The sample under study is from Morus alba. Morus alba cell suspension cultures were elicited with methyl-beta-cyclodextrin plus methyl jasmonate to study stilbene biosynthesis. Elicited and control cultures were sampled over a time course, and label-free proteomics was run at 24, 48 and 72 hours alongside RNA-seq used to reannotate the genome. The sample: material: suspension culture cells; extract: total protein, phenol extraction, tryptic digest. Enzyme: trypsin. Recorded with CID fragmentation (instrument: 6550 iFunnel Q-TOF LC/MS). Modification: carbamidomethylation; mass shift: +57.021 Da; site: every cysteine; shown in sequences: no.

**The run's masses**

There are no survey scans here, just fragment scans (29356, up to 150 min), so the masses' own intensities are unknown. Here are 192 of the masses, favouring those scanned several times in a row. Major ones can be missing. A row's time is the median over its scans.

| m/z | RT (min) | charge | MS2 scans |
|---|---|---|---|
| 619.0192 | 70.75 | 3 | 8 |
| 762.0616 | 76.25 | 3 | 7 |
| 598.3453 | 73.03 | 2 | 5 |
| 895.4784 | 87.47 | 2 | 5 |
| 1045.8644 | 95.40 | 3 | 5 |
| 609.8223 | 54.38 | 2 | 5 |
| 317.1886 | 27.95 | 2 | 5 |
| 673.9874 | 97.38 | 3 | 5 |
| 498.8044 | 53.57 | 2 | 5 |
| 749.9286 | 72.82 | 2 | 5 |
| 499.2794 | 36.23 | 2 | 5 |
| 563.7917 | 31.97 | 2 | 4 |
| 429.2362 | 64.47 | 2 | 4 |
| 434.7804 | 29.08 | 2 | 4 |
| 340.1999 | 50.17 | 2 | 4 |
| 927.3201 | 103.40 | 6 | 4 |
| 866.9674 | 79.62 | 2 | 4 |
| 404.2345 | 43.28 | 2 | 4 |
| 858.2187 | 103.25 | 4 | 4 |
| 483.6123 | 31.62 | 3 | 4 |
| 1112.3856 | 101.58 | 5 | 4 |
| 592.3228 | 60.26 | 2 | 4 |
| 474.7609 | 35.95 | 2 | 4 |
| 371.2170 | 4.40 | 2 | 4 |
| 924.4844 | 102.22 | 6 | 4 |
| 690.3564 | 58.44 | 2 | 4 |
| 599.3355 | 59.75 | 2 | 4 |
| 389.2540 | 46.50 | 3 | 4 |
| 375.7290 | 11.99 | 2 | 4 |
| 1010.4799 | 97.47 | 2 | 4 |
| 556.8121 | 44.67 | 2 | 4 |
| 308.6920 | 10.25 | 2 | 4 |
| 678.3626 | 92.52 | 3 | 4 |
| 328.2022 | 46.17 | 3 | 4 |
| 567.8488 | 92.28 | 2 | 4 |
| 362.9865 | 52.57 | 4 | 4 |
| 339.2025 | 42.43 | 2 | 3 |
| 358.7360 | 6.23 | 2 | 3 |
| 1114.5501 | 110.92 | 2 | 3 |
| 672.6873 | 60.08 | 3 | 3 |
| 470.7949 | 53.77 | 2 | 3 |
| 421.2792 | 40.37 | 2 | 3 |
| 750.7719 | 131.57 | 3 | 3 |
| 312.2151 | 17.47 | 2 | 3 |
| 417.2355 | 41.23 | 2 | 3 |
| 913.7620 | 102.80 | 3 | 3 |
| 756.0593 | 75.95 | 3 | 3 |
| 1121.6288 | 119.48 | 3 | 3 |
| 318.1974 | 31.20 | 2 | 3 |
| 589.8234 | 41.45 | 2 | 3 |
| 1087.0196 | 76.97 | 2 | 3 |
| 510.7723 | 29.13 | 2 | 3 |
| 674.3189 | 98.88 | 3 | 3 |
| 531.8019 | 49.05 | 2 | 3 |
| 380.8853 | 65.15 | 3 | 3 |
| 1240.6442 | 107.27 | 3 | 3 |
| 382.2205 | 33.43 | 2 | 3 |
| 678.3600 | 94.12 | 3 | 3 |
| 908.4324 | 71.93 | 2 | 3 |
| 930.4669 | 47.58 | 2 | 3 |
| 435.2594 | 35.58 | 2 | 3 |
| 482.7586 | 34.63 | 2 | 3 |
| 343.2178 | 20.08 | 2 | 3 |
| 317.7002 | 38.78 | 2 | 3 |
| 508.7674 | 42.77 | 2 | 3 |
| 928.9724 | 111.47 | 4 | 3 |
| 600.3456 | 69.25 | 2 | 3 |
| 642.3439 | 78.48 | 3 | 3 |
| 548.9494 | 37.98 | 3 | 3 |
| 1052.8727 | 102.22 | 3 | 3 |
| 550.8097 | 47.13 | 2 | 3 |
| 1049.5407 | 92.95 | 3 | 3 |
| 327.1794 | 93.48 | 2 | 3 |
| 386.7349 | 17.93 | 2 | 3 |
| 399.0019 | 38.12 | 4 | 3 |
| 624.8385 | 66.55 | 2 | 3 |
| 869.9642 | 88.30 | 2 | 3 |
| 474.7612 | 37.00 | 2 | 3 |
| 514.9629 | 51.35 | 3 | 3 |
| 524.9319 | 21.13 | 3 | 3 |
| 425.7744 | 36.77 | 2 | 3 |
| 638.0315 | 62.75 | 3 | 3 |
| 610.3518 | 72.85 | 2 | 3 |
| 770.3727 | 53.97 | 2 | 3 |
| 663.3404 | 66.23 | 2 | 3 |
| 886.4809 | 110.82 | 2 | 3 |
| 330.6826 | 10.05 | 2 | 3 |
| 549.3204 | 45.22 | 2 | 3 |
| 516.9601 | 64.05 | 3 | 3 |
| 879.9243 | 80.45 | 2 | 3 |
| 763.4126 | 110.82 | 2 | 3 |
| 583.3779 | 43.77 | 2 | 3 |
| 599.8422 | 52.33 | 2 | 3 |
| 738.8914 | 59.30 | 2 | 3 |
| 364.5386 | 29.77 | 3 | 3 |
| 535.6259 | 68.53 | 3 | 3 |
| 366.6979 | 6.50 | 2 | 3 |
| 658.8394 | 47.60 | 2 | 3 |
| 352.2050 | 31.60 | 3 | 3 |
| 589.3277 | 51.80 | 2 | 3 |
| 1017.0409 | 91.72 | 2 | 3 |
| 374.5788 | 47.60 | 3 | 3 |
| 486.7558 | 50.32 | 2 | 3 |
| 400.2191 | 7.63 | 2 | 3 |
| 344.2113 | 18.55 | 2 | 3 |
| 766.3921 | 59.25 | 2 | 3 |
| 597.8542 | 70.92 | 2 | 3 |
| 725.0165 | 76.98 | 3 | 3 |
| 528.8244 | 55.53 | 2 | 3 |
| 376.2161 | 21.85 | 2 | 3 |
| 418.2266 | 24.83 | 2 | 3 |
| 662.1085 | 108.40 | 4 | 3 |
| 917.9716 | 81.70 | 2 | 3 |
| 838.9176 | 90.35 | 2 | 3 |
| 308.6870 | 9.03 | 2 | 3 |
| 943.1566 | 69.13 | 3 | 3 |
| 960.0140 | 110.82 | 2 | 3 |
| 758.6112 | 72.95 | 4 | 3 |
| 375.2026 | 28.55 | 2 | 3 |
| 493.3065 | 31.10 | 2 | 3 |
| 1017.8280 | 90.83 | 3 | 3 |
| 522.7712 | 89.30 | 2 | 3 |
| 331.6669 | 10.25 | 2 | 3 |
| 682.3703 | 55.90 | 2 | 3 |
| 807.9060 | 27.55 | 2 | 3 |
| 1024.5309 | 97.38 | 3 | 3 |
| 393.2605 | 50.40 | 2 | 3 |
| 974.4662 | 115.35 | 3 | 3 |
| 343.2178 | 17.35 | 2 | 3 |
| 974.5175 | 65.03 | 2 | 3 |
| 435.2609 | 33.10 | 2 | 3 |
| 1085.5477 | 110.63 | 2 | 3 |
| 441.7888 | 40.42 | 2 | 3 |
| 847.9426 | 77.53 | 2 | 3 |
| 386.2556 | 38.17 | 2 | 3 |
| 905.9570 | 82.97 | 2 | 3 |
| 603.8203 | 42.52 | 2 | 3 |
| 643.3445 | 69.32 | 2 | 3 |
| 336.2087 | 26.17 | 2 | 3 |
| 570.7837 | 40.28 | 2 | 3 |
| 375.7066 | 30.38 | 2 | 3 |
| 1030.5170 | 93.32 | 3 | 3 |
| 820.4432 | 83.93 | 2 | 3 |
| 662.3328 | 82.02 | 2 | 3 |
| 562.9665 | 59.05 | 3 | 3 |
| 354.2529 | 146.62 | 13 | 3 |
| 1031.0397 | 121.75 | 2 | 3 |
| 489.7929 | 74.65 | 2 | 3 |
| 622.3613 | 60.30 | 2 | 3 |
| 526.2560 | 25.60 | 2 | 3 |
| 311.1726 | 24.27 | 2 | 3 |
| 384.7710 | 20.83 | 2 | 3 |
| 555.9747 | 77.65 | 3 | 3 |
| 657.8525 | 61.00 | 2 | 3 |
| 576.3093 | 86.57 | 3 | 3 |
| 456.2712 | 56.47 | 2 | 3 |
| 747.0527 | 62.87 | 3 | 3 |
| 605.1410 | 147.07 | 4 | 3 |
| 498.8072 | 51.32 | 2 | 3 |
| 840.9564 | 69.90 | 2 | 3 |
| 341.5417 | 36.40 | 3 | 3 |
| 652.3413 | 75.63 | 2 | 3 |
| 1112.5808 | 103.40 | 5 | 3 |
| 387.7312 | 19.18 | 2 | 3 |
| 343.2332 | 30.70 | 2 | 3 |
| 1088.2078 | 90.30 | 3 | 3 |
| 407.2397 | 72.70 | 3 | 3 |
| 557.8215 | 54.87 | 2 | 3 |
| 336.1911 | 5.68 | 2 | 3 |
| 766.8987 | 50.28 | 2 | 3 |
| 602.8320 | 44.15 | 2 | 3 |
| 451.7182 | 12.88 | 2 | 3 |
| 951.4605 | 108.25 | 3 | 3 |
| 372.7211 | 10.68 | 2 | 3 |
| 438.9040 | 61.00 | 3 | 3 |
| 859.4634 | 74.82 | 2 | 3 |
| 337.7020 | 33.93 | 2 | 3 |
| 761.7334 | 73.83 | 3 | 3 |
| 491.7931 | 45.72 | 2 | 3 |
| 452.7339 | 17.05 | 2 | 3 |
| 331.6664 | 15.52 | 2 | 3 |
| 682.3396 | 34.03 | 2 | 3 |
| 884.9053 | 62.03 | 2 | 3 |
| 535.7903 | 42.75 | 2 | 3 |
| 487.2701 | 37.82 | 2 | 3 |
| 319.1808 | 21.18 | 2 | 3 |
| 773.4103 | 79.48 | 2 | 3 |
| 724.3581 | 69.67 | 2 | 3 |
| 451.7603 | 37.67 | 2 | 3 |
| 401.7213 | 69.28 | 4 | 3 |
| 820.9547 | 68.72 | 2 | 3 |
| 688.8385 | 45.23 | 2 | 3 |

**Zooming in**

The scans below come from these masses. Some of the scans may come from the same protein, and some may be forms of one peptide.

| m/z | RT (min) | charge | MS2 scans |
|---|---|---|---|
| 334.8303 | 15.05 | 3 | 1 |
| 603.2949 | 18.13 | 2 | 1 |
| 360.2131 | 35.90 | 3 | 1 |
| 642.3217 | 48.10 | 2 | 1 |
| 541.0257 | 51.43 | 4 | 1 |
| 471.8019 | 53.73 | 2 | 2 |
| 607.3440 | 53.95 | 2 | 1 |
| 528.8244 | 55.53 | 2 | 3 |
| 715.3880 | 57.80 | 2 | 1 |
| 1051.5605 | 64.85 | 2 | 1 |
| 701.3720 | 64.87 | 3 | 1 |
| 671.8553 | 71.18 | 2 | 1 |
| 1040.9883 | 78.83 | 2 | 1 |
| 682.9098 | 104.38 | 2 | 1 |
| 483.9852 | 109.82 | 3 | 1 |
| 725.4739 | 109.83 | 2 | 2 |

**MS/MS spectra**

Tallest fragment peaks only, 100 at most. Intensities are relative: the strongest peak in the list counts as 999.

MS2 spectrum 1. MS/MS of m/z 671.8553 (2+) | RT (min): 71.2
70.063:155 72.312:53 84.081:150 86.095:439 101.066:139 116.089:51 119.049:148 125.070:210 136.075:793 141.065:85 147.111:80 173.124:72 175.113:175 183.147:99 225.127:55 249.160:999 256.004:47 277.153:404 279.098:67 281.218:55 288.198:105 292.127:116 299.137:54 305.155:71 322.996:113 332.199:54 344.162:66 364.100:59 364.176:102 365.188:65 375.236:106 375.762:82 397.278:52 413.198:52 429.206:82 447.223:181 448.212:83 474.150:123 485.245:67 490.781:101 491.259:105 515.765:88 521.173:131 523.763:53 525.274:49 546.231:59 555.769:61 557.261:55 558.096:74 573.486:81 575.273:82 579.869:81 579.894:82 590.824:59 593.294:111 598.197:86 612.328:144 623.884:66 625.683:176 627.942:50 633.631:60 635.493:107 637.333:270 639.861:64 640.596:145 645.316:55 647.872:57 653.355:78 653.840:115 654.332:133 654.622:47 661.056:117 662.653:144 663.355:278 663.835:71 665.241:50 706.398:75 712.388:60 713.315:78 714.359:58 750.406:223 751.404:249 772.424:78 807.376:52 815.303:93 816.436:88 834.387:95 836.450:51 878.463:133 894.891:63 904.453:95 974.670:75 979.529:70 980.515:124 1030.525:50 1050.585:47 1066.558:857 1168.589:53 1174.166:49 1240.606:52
Ions assigned: 288.198 = y2 +LR | 375.236 = y3 +S | 637.333 = y5 +FD | 750.406 = y6 +L | 878.463 = y7 +Q | 979.529 = y8 +T | 1066.558 = y9 +S | 277.153 = b2 +YL | 593.294 = b5 +STQ | 1168.589 = b10 | 525.274 = y9-NH3++ | 447.223 = b4-H2O | 575.273 = b5-H2O | 249.160 = a2 | 86.095 = immonium L/I | 136.075 = immonium Y
Sequence: YLSTQLFDSLR - secure
Source protein: Cysteine synthase (L484_006185, W9QKD7, Morus notabilis)

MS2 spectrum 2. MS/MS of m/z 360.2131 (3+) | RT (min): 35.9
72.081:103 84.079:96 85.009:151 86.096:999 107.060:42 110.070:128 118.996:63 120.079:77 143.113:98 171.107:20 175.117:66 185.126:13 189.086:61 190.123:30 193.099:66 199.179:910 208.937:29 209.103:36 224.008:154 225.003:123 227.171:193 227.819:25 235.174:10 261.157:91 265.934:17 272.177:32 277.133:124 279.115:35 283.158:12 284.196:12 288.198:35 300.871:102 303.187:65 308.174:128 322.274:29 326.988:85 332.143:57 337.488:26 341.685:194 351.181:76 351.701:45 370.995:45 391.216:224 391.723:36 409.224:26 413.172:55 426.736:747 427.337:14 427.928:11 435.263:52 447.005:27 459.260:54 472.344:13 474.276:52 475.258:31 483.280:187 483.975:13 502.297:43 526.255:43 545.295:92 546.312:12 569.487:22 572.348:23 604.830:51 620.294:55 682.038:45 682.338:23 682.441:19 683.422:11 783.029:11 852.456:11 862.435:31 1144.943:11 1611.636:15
Ions assigned: none made
Sequence: not identified

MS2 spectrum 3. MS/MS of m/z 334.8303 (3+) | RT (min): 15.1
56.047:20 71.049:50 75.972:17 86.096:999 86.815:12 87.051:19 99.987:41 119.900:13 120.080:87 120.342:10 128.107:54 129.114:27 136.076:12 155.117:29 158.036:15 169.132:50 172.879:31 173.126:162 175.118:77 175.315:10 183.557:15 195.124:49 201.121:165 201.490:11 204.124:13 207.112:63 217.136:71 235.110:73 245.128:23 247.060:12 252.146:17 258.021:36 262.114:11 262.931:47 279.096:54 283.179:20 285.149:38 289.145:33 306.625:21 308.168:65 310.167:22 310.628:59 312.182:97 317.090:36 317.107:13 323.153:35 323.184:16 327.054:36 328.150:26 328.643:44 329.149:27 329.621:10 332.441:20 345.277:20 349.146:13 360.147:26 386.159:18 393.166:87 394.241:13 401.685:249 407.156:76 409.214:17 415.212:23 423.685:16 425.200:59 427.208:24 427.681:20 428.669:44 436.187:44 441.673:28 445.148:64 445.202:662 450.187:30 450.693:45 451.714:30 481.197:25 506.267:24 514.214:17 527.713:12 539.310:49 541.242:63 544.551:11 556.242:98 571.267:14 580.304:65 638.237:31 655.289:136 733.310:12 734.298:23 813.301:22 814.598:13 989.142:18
Ions assigned: 175.118 = y1 +R | 312.182 = y2 +H | 427.208 = y3 +D | 541.242 = y4 +N | 655.289 = y5 +N | 328.150 = y5++ | 401.685 = y6++ +F | 445.202 = y7++ +S | 201.121 = b2 +LS | 393.166 = y6-NH3++ | 436.187 = y7-H2O++ | 173.126 = a2 | 329.149 = p-NH3+++ | 207.112 = int SF-CO | 235.110 = int SF | 86.096 = immonium L/I | 120.080 = immonium F | 129.114 = immonium R
Sequence: LSFNNDHR - secure
Source protein: Outer envelope pore protein 37 (L484_020346, W9RFB9, Morus notabilis)

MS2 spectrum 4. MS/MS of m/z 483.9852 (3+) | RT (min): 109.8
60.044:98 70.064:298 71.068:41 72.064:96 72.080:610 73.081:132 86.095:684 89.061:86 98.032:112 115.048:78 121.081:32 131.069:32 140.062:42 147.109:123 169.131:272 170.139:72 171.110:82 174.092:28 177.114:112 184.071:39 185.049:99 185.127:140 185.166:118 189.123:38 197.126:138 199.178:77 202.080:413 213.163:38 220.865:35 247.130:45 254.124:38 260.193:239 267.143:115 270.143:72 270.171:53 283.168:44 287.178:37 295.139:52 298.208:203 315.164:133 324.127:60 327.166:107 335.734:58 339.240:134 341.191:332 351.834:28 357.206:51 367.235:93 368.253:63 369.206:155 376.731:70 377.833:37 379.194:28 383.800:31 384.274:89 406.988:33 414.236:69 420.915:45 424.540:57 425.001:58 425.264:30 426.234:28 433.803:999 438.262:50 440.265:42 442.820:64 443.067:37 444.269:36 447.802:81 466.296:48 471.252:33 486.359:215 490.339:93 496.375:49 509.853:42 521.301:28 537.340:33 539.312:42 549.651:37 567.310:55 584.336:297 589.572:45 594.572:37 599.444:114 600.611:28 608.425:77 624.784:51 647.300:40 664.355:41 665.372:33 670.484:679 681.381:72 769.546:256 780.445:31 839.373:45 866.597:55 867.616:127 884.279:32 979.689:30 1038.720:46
Ions assigned: 147.109 = y1 +K | 260.193 = y2 +L | 486.359 = y4 +LL | 599.444 = y5 +L | 670.484 = y6 +A | 769.546 = y7 +V | 866.597 = y8 +P | 433.803 = y8++ | 979.689 = y9 +L | 490.339 = y9++ | 202.080 = b2 +SN | 315.164 = b3 +I | 414.236 = b4 +V | 471.252 = b5 +G | 584.336 = b6 +L | 681.381 = b7 +P | 780.445 = b8 +V | 184.071 = b2-H2O | 567.310 = b6-NH3 | 664.355 = b7-NH3 | 60.044 = a1 | 169.131 = int PV-CO | 171.110 = int GL | 185.127 = int AL | 197.126 = int PV | 298.208 = int ALL | 70.064 = immonium P | 72.080 = immonium V | 86.095 = immonium L/I | 71.068 = immonium P 13C
Sequence: SNIVGLPVALLLLK - secure
Source protein: Bifunctional protein FolD (L484_009083, W9R8B6, Morus notabilis)

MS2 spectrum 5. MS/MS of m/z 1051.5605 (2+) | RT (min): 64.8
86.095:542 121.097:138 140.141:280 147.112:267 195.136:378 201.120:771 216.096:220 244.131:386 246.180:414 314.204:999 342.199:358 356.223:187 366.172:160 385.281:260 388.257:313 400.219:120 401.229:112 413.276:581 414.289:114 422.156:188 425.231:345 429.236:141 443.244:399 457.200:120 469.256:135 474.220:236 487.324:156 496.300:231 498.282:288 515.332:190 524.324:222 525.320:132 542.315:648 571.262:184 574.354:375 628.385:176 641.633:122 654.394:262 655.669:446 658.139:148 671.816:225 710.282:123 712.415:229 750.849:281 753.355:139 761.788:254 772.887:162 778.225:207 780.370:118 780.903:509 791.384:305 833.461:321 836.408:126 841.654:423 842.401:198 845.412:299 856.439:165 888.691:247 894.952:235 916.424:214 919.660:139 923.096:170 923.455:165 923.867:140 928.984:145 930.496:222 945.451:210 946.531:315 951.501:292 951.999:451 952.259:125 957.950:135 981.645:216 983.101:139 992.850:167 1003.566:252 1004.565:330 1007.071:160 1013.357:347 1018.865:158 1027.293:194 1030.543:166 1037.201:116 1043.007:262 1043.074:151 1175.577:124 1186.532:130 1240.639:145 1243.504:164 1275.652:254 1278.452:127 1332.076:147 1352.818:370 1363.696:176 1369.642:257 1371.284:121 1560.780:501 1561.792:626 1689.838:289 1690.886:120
Ions assigned: 147.112 = y1 +K | 246.180 = y2 +V | 388.257 = y4 +AA | 487.324 = y5 +V | 574.354 = y6 +S | 833.461 = y9 +GMA | 946.531 = y10 +I | 1003.566 = y11 +G | 1275.652 = y14 +GNT | 1560.780 = y17 +PTS | 780.903 = y17++ | 1689.838 = y18 +E | 845.412 = y18++ | 894.952 = y19++ +V | 951.501 = y20++ +L | 201.120 = b2 +TV | 314.204 = b3 +L | 413.276 = b4 +V | 542.315 = b5 +E | 836.408 = y18-H2O++ | 385.281 = a4 | 342.199 = int LVE | 457.200 = int PTSGN | 86.095 = immonium L/I | 951.999 = y20++ 13C | 1561.792 = y17 13C
Sequence: TVLVEPTSGNTGIGMASVAAVK - secure
Source protein: Cysteine synthase (L484_006185, W9QKD7, Morus notabilis)

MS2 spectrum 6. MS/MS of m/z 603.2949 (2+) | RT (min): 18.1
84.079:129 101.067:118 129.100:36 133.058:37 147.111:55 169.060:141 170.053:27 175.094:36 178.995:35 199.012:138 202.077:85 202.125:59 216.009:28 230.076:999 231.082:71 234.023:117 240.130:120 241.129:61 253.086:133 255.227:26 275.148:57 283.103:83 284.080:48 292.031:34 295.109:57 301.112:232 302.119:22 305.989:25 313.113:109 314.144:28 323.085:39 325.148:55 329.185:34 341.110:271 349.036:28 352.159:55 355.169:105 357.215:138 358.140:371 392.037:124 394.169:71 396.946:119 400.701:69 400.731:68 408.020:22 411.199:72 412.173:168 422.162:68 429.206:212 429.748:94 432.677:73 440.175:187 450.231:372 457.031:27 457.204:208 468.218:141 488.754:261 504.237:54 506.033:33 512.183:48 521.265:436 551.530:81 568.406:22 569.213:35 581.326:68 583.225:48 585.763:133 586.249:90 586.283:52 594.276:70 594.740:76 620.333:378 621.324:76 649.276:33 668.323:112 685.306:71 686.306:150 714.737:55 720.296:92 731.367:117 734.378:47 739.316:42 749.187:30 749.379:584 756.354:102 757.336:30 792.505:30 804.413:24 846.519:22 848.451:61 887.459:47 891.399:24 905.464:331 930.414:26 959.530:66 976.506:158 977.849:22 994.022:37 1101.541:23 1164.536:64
Ions assigned: 450.231 = y4 | 521.265 = y5 +A | 620.333 = y6 +V | 749.379 = y7 +E | 848.451 = y8 +V | 905.464 = y9 +G | 976.506 = y10 +A | 488.754 = y10++ | 230.076 = b2 +DN | 301.112 = b3 +A | 358.140 = b4 +G | 457.204 = b5 +V | 586.249 = b6 +E | 685.306 = b7 +V | 756.354 = b8 +A | 930.414 = b10 +SS | 504.237 = y5-NH3 | 731.367 = y7-H2O | 887.459 = y9-H2O | 283.103 = b3-H2O | 341.110 = b4-NH3 | 440.175 = b5-NH3 | 569.213 = b6-NH3 | 739.316 = b8-NH3 | 429.206 = a5 | 594.276 = p-H2O++
Sequence: DNAGVEVASSTR - secure
Source protein: Triosephosphate isomerase (L484_025239, W9S4U6, Morus notabilis)

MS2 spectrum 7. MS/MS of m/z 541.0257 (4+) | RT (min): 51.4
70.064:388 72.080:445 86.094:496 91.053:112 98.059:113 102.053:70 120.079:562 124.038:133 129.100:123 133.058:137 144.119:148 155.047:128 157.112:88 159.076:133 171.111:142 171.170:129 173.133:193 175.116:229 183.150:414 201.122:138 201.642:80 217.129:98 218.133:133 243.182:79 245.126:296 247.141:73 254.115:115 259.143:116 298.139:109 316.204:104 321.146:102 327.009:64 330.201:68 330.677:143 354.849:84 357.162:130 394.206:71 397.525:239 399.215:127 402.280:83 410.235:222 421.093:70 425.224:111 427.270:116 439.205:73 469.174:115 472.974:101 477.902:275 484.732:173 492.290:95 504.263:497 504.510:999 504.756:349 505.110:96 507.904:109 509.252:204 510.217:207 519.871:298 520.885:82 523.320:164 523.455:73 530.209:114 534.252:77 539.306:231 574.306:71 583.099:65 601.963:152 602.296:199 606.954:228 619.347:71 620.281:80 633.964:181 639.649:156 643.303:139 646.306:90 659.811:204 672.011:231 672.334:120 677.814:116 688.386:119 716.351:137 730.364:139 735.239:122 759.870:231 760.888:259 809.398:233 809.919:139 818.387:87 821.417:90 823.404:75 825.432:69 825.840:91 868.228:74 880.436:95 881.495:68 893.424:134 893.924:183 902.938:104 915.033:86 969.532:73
Ions assigned: 175.116 = y1 +R | 402.280 = y3 +VK | 201.642 = y3++ | 659.811 = y10++ | 716.351 = y11++ +L | 477.902 = y11+++ | 759.870 = y12++ +S | 809.398 = y13++ +V | 601.963 = y15+++ +GE | 639.649 = y16+++ +L | 672.011 = y17+++ +P | 245.126 = b2 +FP | 730.364 = b7 | 893.424 = y15-H2O++ | 893.924 = y15-NH3++ | 825.432 = b8-H2O | 217.129 = a2 | 70.064 = immonium P | 72.080 = immonium V | 86.094 = immonium L/I | 102.053 = immonium E | 120.079 = immonium F | 602.296 = y15+++ 13C
Sequence: FPLGEVSLEEREDEEVKR - secure
Source protein: Outer envelope pore protein 37 (L484_020346, W9RFB9, Morus notabilis)

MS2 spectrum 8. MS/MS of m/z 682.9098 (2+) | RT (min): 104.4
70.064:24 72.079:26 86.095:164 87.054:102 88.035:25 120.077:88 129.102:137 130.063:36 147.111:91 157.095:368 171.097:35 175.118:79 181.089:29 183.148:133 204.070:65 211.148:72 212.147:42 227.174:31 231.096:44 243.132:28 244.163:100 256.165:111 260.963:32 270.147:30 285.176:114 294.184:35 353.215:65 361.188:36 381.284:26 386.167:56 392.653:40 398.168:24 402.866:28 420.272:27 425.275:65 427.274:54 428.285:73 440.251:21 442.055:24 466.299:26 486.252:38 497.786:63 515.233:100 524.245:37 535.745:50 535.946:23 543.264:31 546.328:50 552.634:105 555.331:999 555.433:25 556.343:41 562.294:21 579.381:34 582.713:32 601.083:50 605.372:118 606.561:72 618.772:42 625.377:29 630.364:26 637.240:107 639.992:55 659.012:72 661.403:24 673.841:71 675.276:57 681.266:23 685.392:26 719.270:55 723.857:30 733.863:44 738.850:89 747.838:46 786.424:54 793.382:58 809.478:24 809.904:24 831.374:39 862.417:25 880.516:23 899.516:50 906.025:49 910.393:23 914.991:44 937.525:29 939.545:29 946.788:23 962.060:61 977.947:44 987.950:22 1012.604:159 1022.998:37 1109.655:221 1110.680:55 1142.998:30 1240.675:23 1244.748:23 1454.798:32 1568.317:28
Ions assigned: 147.111 = y1 +K | 244.163 = y2 +P | 428.285 = y4 +AL | 556.343 = y6 +AG | 685.392 = y7 +E | 786.424 = y8 +T | 899.516 = y9 +L | 1012.604 = y10 +L | 1109.655 = y11 +P | 555.331 = y11++ | 157.095 = b1 +[+43.0058]-L | 256.165 = b2 +V | 353.215 = b3 +P | 466.299 = b4 +L | 579.381 = b5 +L | 809.478 = b7 +TE | 880.516 = b8 +A | 937.525 = b9 +G | 546.328 = y11-H2O++ | 129.102 = a1 | 227.174 = int LL | 231.096 = int TE | 425.275 = int PLLT | 70.064 = immonium P | 72.079 = immonium V | 86.095 = immonium L/I
Sequence: [+43.0058]-LVPLLTEAGALPK - probable
Source protein: Glutaredoxin (X2C0H0, Morus alba)

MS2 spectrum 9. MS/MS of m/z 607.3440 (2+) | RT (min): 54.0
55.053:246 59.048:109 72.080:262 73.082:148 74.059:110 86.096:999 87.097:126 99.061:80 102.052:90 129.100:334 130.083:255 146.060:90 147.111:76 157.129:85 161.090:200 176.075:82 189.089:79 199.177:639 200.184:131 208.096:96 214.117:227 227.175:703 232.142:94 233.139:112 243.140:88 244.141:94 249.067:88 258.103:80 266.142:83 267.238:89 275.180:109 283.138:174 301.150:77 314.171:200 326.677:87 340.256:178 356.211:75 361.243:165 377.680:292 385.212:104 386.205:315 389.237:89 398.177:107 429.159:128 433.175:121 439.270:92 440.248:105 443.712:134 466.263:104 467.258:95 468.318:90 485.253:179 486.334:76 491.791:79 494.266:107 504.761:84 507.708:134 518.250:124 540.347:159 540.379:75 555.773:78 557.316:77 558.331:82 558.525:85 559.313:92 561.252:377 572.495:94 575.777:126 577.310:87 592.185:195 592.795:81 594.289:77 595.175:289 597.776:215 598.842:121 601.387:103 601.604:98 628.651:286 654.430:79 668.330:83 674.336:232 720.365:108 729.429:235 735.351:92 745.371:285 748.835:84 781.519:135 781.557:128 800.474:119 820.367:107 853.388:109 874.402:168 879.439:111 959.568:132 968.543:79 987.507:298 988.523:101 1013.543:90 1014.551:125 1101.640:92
Ions assigned: 249.067 = y2 +DD | 561.252 = y5 +KPS | 674.336 = y6 +I | 745.371 = y7 +A | 874.402 = y8 +E | 987.507 = y9 +L | 227.175 = b2 +LI | 340.256 = b3 +L | 540.347 = b5 +EA | 781.519 = b7 +IK | 485.253 = y9-H2O++ | 199.177 = a2 | 314.171 = int LEA | 86.096 = immonium L/I
Sequence: LILEAIKPSDD - probable
Source protein: Mediator-associated protein 1 (L484_014842, W9QER5, Morus notabilis)

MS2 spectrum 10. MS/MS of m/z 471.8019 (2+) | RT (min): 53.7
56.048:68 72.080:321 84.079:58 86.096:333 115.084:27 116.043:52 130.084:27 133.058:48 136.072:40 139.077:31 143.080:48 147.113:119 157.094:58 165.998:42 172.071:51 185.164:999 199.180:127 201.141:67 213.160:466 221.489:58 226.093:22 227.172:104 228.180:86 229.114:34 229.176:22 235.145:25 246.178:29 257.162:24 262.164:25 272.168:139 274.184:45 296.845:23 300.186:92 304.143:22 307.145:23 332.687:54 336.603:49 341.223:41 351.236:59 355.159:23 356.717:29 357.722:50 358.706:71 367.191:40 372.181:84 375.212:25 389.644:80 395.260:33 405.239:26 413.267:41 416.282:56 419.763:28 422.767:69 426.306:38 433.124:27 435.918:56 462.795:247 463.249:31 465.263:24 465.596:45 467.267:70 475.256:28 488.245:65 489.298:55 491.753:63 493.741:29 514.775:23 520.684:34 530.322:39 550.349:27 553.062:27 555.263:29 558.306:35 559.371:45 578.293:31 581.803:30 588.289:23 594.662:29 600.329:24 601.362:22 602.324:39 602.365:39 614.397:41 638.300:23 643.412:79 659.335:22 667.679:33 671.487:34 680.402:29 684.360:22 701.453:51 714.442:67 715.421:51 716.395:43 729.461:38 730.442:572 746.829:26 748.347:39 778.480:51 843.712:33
Ions assigned: 147.113 = y1 +K | 246.178 = y2 +V | 416.282 = y4 +GI | 530.322 = y5 +N | 643.412 = y6 +I | 730.442 = y7 +S | 213.160 = b2 +VL | 300.186 = b3 +S | 130.084 = y1-NH3 | 356.717 = y7-H2O++ | 413.267 = y8-H2O++ | 395.260 = b4-H2O | 680.402 = b7-NH3 | 778.480 = b8-H2O | 185.164 = a2 | 462.795 = p-H2O++ | 172.071 = int NG | 72.080 = immonium V | 84.079 = immonium K-NH3 | 86.096 = immonium L/I
Sequence: VLSINGIVK - favoured
Source protein: Outer envelope pore protein 37 (L484_020346, W9RFB9, Morus notabilis), if the peptide is right

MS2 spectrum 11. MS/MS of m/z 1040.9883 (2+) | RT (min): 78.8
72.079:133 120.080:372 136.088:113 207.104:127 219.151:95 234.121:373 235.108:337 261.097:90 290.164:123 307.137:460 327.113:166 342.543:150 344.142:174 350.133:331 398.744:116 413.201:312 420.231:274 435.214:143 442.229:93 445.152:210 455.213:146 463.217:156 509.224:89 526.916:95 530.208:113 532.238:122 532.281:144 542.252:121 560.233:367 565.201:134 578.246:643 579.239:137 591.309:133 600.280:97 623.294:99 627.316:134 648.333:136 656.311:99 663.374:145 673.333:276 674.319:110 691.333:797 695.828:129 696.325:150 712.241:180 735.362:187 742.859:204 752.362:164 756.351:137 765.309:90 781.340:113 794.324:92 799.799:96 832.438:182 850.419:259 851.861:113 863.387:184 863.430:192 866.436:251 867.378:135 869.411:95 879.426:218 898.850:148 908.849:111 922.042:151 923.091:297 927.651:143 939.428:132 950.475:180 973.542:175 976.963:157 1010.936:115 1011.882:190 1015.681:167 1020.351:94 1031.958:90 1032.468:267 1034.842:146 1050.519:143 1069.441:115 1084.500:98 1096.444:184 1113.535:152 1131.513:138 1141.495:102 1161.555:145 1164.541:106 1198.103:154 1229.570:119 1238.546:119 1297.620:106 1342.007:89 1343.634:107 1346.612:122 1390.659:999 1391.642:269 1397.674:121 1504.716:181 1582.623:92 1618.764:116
Ions assigned: 420.231 = y3 +ICK | 648.333 = y5 +DL | 735.362 = y6 +S | 863.430 = y7 +Q | 950.475 = y8 +S | 1164.541 = y10 +DV | 1390.659 = y12 +PE | 695.828 = y12++ | 752.362 = y13++ +L | 1618.764 = y14 +D | 866.436 = y15++ +L | 235.108 = b2 +SF | 350.133 = b3 +D | 463.217 = b4 +L | 578.246 = b5 +D | 691.333 = b6 +L | 1032.468 = b9 +PED | 1131.513 = b10 +V | 1346.612 = b12 +SQ | 560.233 = b5-H2O | 673.333 = b6-H2O | 455.213 = int DLPE | 72.079 = immonium V | 120.080 = immonium F | 696.325 = y12++ 13C
Sequence: SFDLDLPEDVSQSDLICK - secure
Source protein: Bifunctional protein FolD (L484_009083, W9R8B6, Morus notabilis)

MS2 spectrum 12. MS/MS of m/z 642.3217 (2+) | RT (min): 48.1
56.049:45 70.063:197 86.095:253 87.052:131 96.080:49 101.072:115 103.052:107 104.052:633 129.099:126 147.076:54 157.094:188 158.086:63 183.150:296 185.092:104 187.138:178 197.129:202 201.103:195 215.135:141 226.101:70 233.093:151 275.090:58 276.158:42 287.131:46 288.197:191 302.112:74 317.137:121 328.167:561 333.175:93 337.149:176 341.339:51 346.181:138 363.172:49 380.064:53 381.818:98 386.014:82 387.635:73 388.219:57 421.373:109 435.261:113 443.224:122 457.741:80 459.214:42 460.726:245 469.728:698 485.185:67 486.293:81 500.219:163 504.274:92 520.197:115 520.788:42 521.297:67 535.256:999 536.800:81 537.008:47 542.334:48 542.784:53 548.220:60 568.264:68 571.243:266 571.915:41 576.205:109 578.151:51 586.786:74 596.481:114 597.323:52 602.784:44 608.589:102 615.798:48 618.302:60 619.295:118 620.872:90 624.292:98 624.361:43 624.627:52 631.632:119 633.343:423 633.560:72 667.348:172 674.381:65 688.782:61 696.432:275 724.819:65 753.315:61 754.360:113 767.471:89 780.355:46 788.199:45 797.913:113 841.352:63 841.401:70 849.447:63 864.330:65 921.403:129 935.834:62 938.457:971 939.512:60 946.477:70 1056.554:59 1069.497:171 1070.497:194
Ions assigned: 504.274 = y4 | 667.348 = y5 +Y | 754.360 = y6 +S | 841.401 = y7 +S | 938.457 = y8 +P | 469.728 = y8++ | 1069.497 = y9 +M | 535.256 = y9++ | 346.181 = b3 +LTM | 443.224 = b4 +P | 780.355 = b7 +SSY | 287.131 = y2-NH3 | 460.726 = y8-H2O++ | 197.129 = b2-H2O | 328.167 = b3-H2O | 185.092 = int PS | 233.093 = int TM | 70.063 = immonium P | 86.095 = immonium L/I | 104.052 = immonium M | 1070.497 = y9 13C
Sequence: LTMPSSYSIER - secure
Source protein: Cysteine synthase (L484_006185, W9QKD7, Morus notabilis)

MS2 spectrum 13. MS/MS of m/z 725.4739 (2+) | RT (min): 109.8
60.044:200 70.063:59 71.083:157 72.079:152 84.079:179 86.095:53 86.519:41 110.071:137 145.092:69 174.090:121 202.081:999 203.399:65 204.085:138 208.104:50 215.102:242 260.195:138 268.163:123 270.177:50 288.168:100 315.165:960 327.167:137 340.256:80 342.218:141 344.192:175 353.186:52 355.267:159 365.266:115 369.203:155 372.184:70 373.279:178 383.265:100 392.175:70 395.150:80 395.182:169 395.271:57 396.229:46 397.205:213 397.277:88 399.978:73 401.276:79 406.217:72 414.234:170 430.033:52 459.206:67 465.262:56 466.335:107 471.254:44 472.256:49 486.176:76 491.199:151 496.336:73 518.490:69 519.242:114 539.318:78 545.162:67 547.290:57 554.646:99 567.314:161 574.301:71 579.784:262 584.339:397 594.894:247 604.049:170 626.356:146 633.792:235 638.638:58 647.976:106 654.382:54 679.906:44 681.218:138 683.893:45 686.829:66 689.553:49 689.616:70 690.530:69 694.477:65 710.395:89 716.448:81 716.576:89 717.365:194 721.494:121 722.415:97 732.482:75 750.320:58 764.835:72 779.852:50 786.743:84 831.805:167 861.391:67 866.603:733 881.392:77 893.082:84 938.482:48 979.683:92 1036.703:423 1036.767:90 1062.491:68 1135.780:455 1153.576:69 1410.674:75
Same neutral mass as scan 4, in a different charge state and at about the same time. Recurring here: scan 4's b2, b3, b4, b5, b6, y2, y8 and y9.
Ions assigned: 260.195 = y2 +LK | 373.279 = y3 +L | 866.603 = y8 | 979.683 = y9 +L | 1036.703 = y10 +G | 1135.780 = y11 +V | 202.081 = b2 +SN | 315.165 = b3 +I | 414.234 = b4 +V | 471.254 = b5 +G | 584.339 = b6 +L | 355.267 = y3-H2O | 396.229 = b4-H2O | 397.205 = b4-NH3 | 567.314 = b6-NH3 | 60.044 = a1 | 174.090 = a2 | 268.163 = int GLP | 340.256 = int LLL | 383.265 = int IVGL | 397.277 = int VALL | 70.063 = immonium P | 72.079 = immonium V | 84.079 = immonium K-NH3 | 86.095 = immonium L/I
Sequence: SNIVGLPVALLLLK - secure
Source protein: Bifunctional protein FolD (L484_009083, W9R8B6, Morus notabilis)

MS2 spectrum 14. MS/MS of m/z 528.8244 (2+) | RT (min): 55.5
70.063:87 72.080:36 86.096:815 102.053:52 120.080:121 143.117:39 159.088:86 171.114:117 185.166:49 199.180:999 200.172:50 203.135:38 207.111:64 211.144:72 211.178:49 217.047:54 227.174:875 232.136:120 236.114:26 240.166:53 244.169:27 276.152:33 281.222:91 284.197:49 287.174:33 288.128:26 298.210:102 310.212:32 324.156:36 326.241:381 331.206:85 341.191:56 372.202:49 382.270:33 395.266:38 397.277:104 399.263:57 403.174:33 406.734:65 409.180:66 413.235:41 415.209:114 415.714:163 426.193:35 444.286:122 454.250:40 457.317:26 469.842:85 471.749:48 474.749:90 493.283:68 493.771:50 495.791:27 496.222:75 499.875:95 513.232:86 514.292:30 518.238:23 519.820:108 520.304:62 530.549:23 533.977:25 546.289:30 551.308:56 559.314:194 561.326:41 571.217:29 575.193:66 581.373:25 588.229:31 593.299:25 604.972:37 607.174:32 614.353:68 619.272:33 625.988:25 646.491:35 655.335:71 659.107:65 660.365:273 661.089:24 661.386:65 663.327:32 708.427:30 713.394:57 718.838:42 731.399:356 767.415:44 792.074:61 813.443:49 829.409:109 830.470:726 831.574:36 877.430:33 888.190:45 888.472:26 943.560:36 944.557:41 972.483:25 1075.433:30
Ions assigned: 232.136 = y2 +GR | 331.206 = y3 +V | 444.286 = y4 +L | 559.314 = y5 +D | 660.365 = y6 +T | 731.399 = y7 +A | 830.470 = y8 +V | 943.560 = y9 +L | 227.174 = b2 +IL | 326.241 = b3 +V | 397.277 = b4 +A | 713.394 = y7-H2O | 813.443 = y8-NH3 | 406.734 = y8-H2O++ | 708.427 = b7-H2O | 199.180 = a2 | 519.820 = p-H2O++ | 520.304 = p-NH3++ | 284.197 = int LVA | 72.080 = immonium V | 86.096 = immonium L/I | 944.557 = y9 13C
Sequence: ILVATDLVGR - secure
Source protein: RNA helicase (L484_011633, W9RQF9, Morus notabilis)

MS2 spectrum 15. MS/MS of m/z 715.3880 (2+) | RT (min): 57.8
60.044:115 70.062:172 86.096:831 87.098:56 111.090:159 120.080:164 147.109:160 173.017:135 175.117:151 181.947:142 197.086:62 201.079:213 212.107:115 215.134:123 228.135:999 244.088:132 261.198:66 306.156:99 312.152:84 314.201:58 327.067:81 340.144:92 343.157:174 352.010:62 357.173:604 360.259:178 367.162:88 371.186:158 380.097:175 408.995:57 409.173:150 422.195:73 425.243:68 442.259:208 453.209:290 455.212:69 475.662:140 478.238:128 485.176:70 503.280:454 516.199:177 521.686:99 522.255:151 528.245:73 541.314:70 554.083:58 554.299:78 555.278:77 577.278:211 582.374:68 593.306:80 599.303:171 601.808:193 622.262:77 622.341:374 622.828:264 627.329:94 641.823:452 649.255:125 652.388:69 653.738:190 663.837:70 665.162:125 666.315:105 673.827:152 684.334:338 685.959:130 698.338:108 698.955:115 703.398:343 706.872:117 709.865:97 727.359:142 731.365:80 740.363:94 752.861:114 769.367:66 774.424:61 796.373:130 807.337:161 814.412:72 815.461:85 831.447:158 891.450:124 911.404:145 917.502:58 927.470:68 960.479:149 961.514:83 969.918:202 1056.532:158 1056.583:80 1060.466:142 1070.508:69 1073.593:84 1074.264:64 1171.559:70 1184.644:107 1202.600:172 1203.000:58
Ions assigned: 503.280 = y4 | 703.398 = y6 +SI | 831.447 = y7 +Q | 1073.593 = y9 +LE | 601.808 = y10++ +E | 228.135 = b2 +IN | 357.173 = b3 +E | 599.303 = b5 +LE | 727.359 = b6 +Q | 927.470 = b8 +SI | 593.306 = y10-NH3++ | 340.144 = b3-NH3 | 796.373 = b7-H2O | 706.872 = p-NH3++ | 60.044 = immonium S | 86.096 = immonium L/I
Sequence: INELEQSINELK - probable
Source protein: dolichyl-P-Man:Man5GlcNAc2-PP-dolichol alpha-1,3-mannosyltransferase (L484_009089, W9QUA1, Morus notabilis)

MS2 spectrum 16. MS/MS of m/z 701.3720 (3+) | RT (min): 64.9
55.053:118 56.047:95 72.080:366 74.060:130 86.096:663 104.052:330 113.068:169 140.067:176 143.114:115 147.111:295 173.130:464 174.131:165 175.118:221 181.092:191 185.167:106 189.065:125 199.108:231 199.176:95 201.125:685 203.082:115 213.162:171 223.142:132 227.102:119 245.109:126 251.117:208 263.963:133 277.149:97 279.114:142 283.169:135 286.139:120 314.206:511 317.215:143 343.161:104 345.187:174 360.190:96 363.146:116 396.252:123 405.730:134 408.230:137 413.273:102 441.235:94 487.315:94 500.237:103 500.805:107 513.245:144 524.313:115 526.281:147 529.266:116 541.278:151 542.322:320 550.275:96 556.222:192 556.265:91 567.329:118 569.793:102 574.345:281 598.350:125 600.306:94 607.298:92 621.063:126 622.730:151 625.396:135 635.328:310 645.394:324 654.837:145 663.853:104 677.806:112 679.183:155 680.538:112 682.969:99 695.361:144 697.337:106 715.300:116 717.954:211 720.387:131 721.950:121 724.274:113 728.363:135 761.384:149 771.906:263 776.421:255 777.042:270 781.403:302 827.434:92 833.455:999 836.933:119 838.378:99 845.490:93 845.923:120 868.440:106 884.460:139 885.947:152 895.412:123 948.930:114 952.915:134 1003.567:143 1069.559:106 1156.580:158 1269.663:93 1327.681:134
Same neutral mass as scan 5, at another charge and at about the same time. Recurring here: that scan's b3, b4, b5, y1, y5, y6, y9 and y11.
Ions assigned: 147.111 = y1 +K | 74.060 = y1++ | 317.215 = y3 +AV | 487.315 = y5 +VA | 574.345 = y6 +S | 645.394 = y7 +A | 776.421 = y8 +M | 833.455 = y9 +G | 1003.567 = y11 +GI | 201.125 = b2 +TV | 314.206 = b3 +L | 413.273 = b4 +V | 542.322 = b5 +E | 884.460 = b9 | 1156.580 = b12 +NTG | 1269.663 = b13 +I | 408.230 = y9-H2O++ | 771.906 = y17-H2O++ | 885.947 = y19-H2O++ | 524.313 = b5-H2O | 173.130 = a2 | 695.361 = p-H2O+++ | 199.108 = int PT | 227.102 = int EP | 286.139 = int PTS | 343.161 = int PTSG | 72.080 = immonium V | 86.096 = immonium L/I | 104.052 = immonium M
Sequence: TVLVEPTSGNTGIGMASVAAVK - probable
Source protein: Cysteine synthase (L484_006185, W9QKD7, Morus notabilis)

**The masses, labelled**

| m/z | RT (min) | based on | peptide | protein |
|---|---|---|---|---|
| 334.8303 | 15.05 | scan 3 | LSFNNDHR | Outer envelope pore protein 37 (W9RFB9) |
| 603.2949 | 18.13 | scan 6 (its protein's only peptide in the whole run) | DNAGVEVASSTR | Triosephosphate isomerase (W9S4U6) (rests on one peptide) |
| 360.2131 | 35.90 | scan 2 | unassigned | - |
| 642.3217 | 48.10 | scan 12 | LTMPSSYSIER | Cysteine synthase (W9QKD7) |
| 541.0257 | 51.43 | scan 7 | FPLGEVSLEEREDEEVKR | Outer envelope pore protein 37 (W9RFB9) |
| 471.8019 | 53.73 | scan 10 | VLSINGIVK (uncertain) | Outer envelope pore protein 37 (W9RFB9), if the peptide is right |
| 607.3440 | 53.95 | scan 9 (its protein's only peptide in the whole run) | LILEAIKPSDD | Mediator-associated protein 1 (W9QER5) (rests on one peptide) |
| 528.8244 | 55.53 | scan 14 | ILVATDLVGR | RNA helicase (W9RQF9) |
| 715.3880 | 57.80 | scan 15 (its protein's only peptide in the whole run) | INELEQSINELK | dolichyl-P-Man:Man5GlcNAc2-PP-dolichol alpha-1,3-mannosyltransferase (W9QUA1) (rests on one peptide) |
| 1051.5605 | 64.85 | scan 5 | TVLVEPTSGNTGIGMASVAAVK | Cysteine synthase (W9QKD7) |
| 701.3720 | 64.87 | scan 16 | TVLVEPTSGNTGIGMASVAAVK | Cysteine synthase (W9QKD7) |
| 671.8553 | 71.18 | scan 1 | YLSTQLFDSLR | Cysteine synthase (W9QKD7) |
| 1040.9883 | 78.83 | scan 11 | SFDLDLPEDVSQSDLICK | Bifunctional protein FolD (W9R8B6) |
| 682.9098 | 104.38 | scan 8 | [+43.0058]-LVPLLTEAGALPK | Glutaredoxin (X2C0H0) |
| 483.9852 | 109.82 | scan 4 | SNIVGLPVALLLLK | Bifunctional protein FolD (W9R8B6) |
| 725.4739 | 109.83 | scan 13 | SNIVGLPVALLLLK | Bifunctional protein FolD (W9R8B6) |

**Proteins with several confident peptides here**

- Scans 1, 5, 12 and 16: 3 peptides of Cysteine synthase (L484_006185, W9QKD7, Morus notabilis). These scans cover residues 47-68, 74-84 and 235-245 of its 254 residues.
- Scans 3 and 7: 2 peptides of Outer envelope pore protein 37 (L484_020346, W9RFB9, Morus notabilis). These scans cover residues 76-83 and 168-185 of its 333 residues. Scan 10 may belong here too.
- Scans 4, 11 and 13: 2 peptides of Bifunctional protein FolD (L484_009083, W9R8B6, Morus notabilis). These scans cover residues 73-90 and 141-154 of its 264 residues.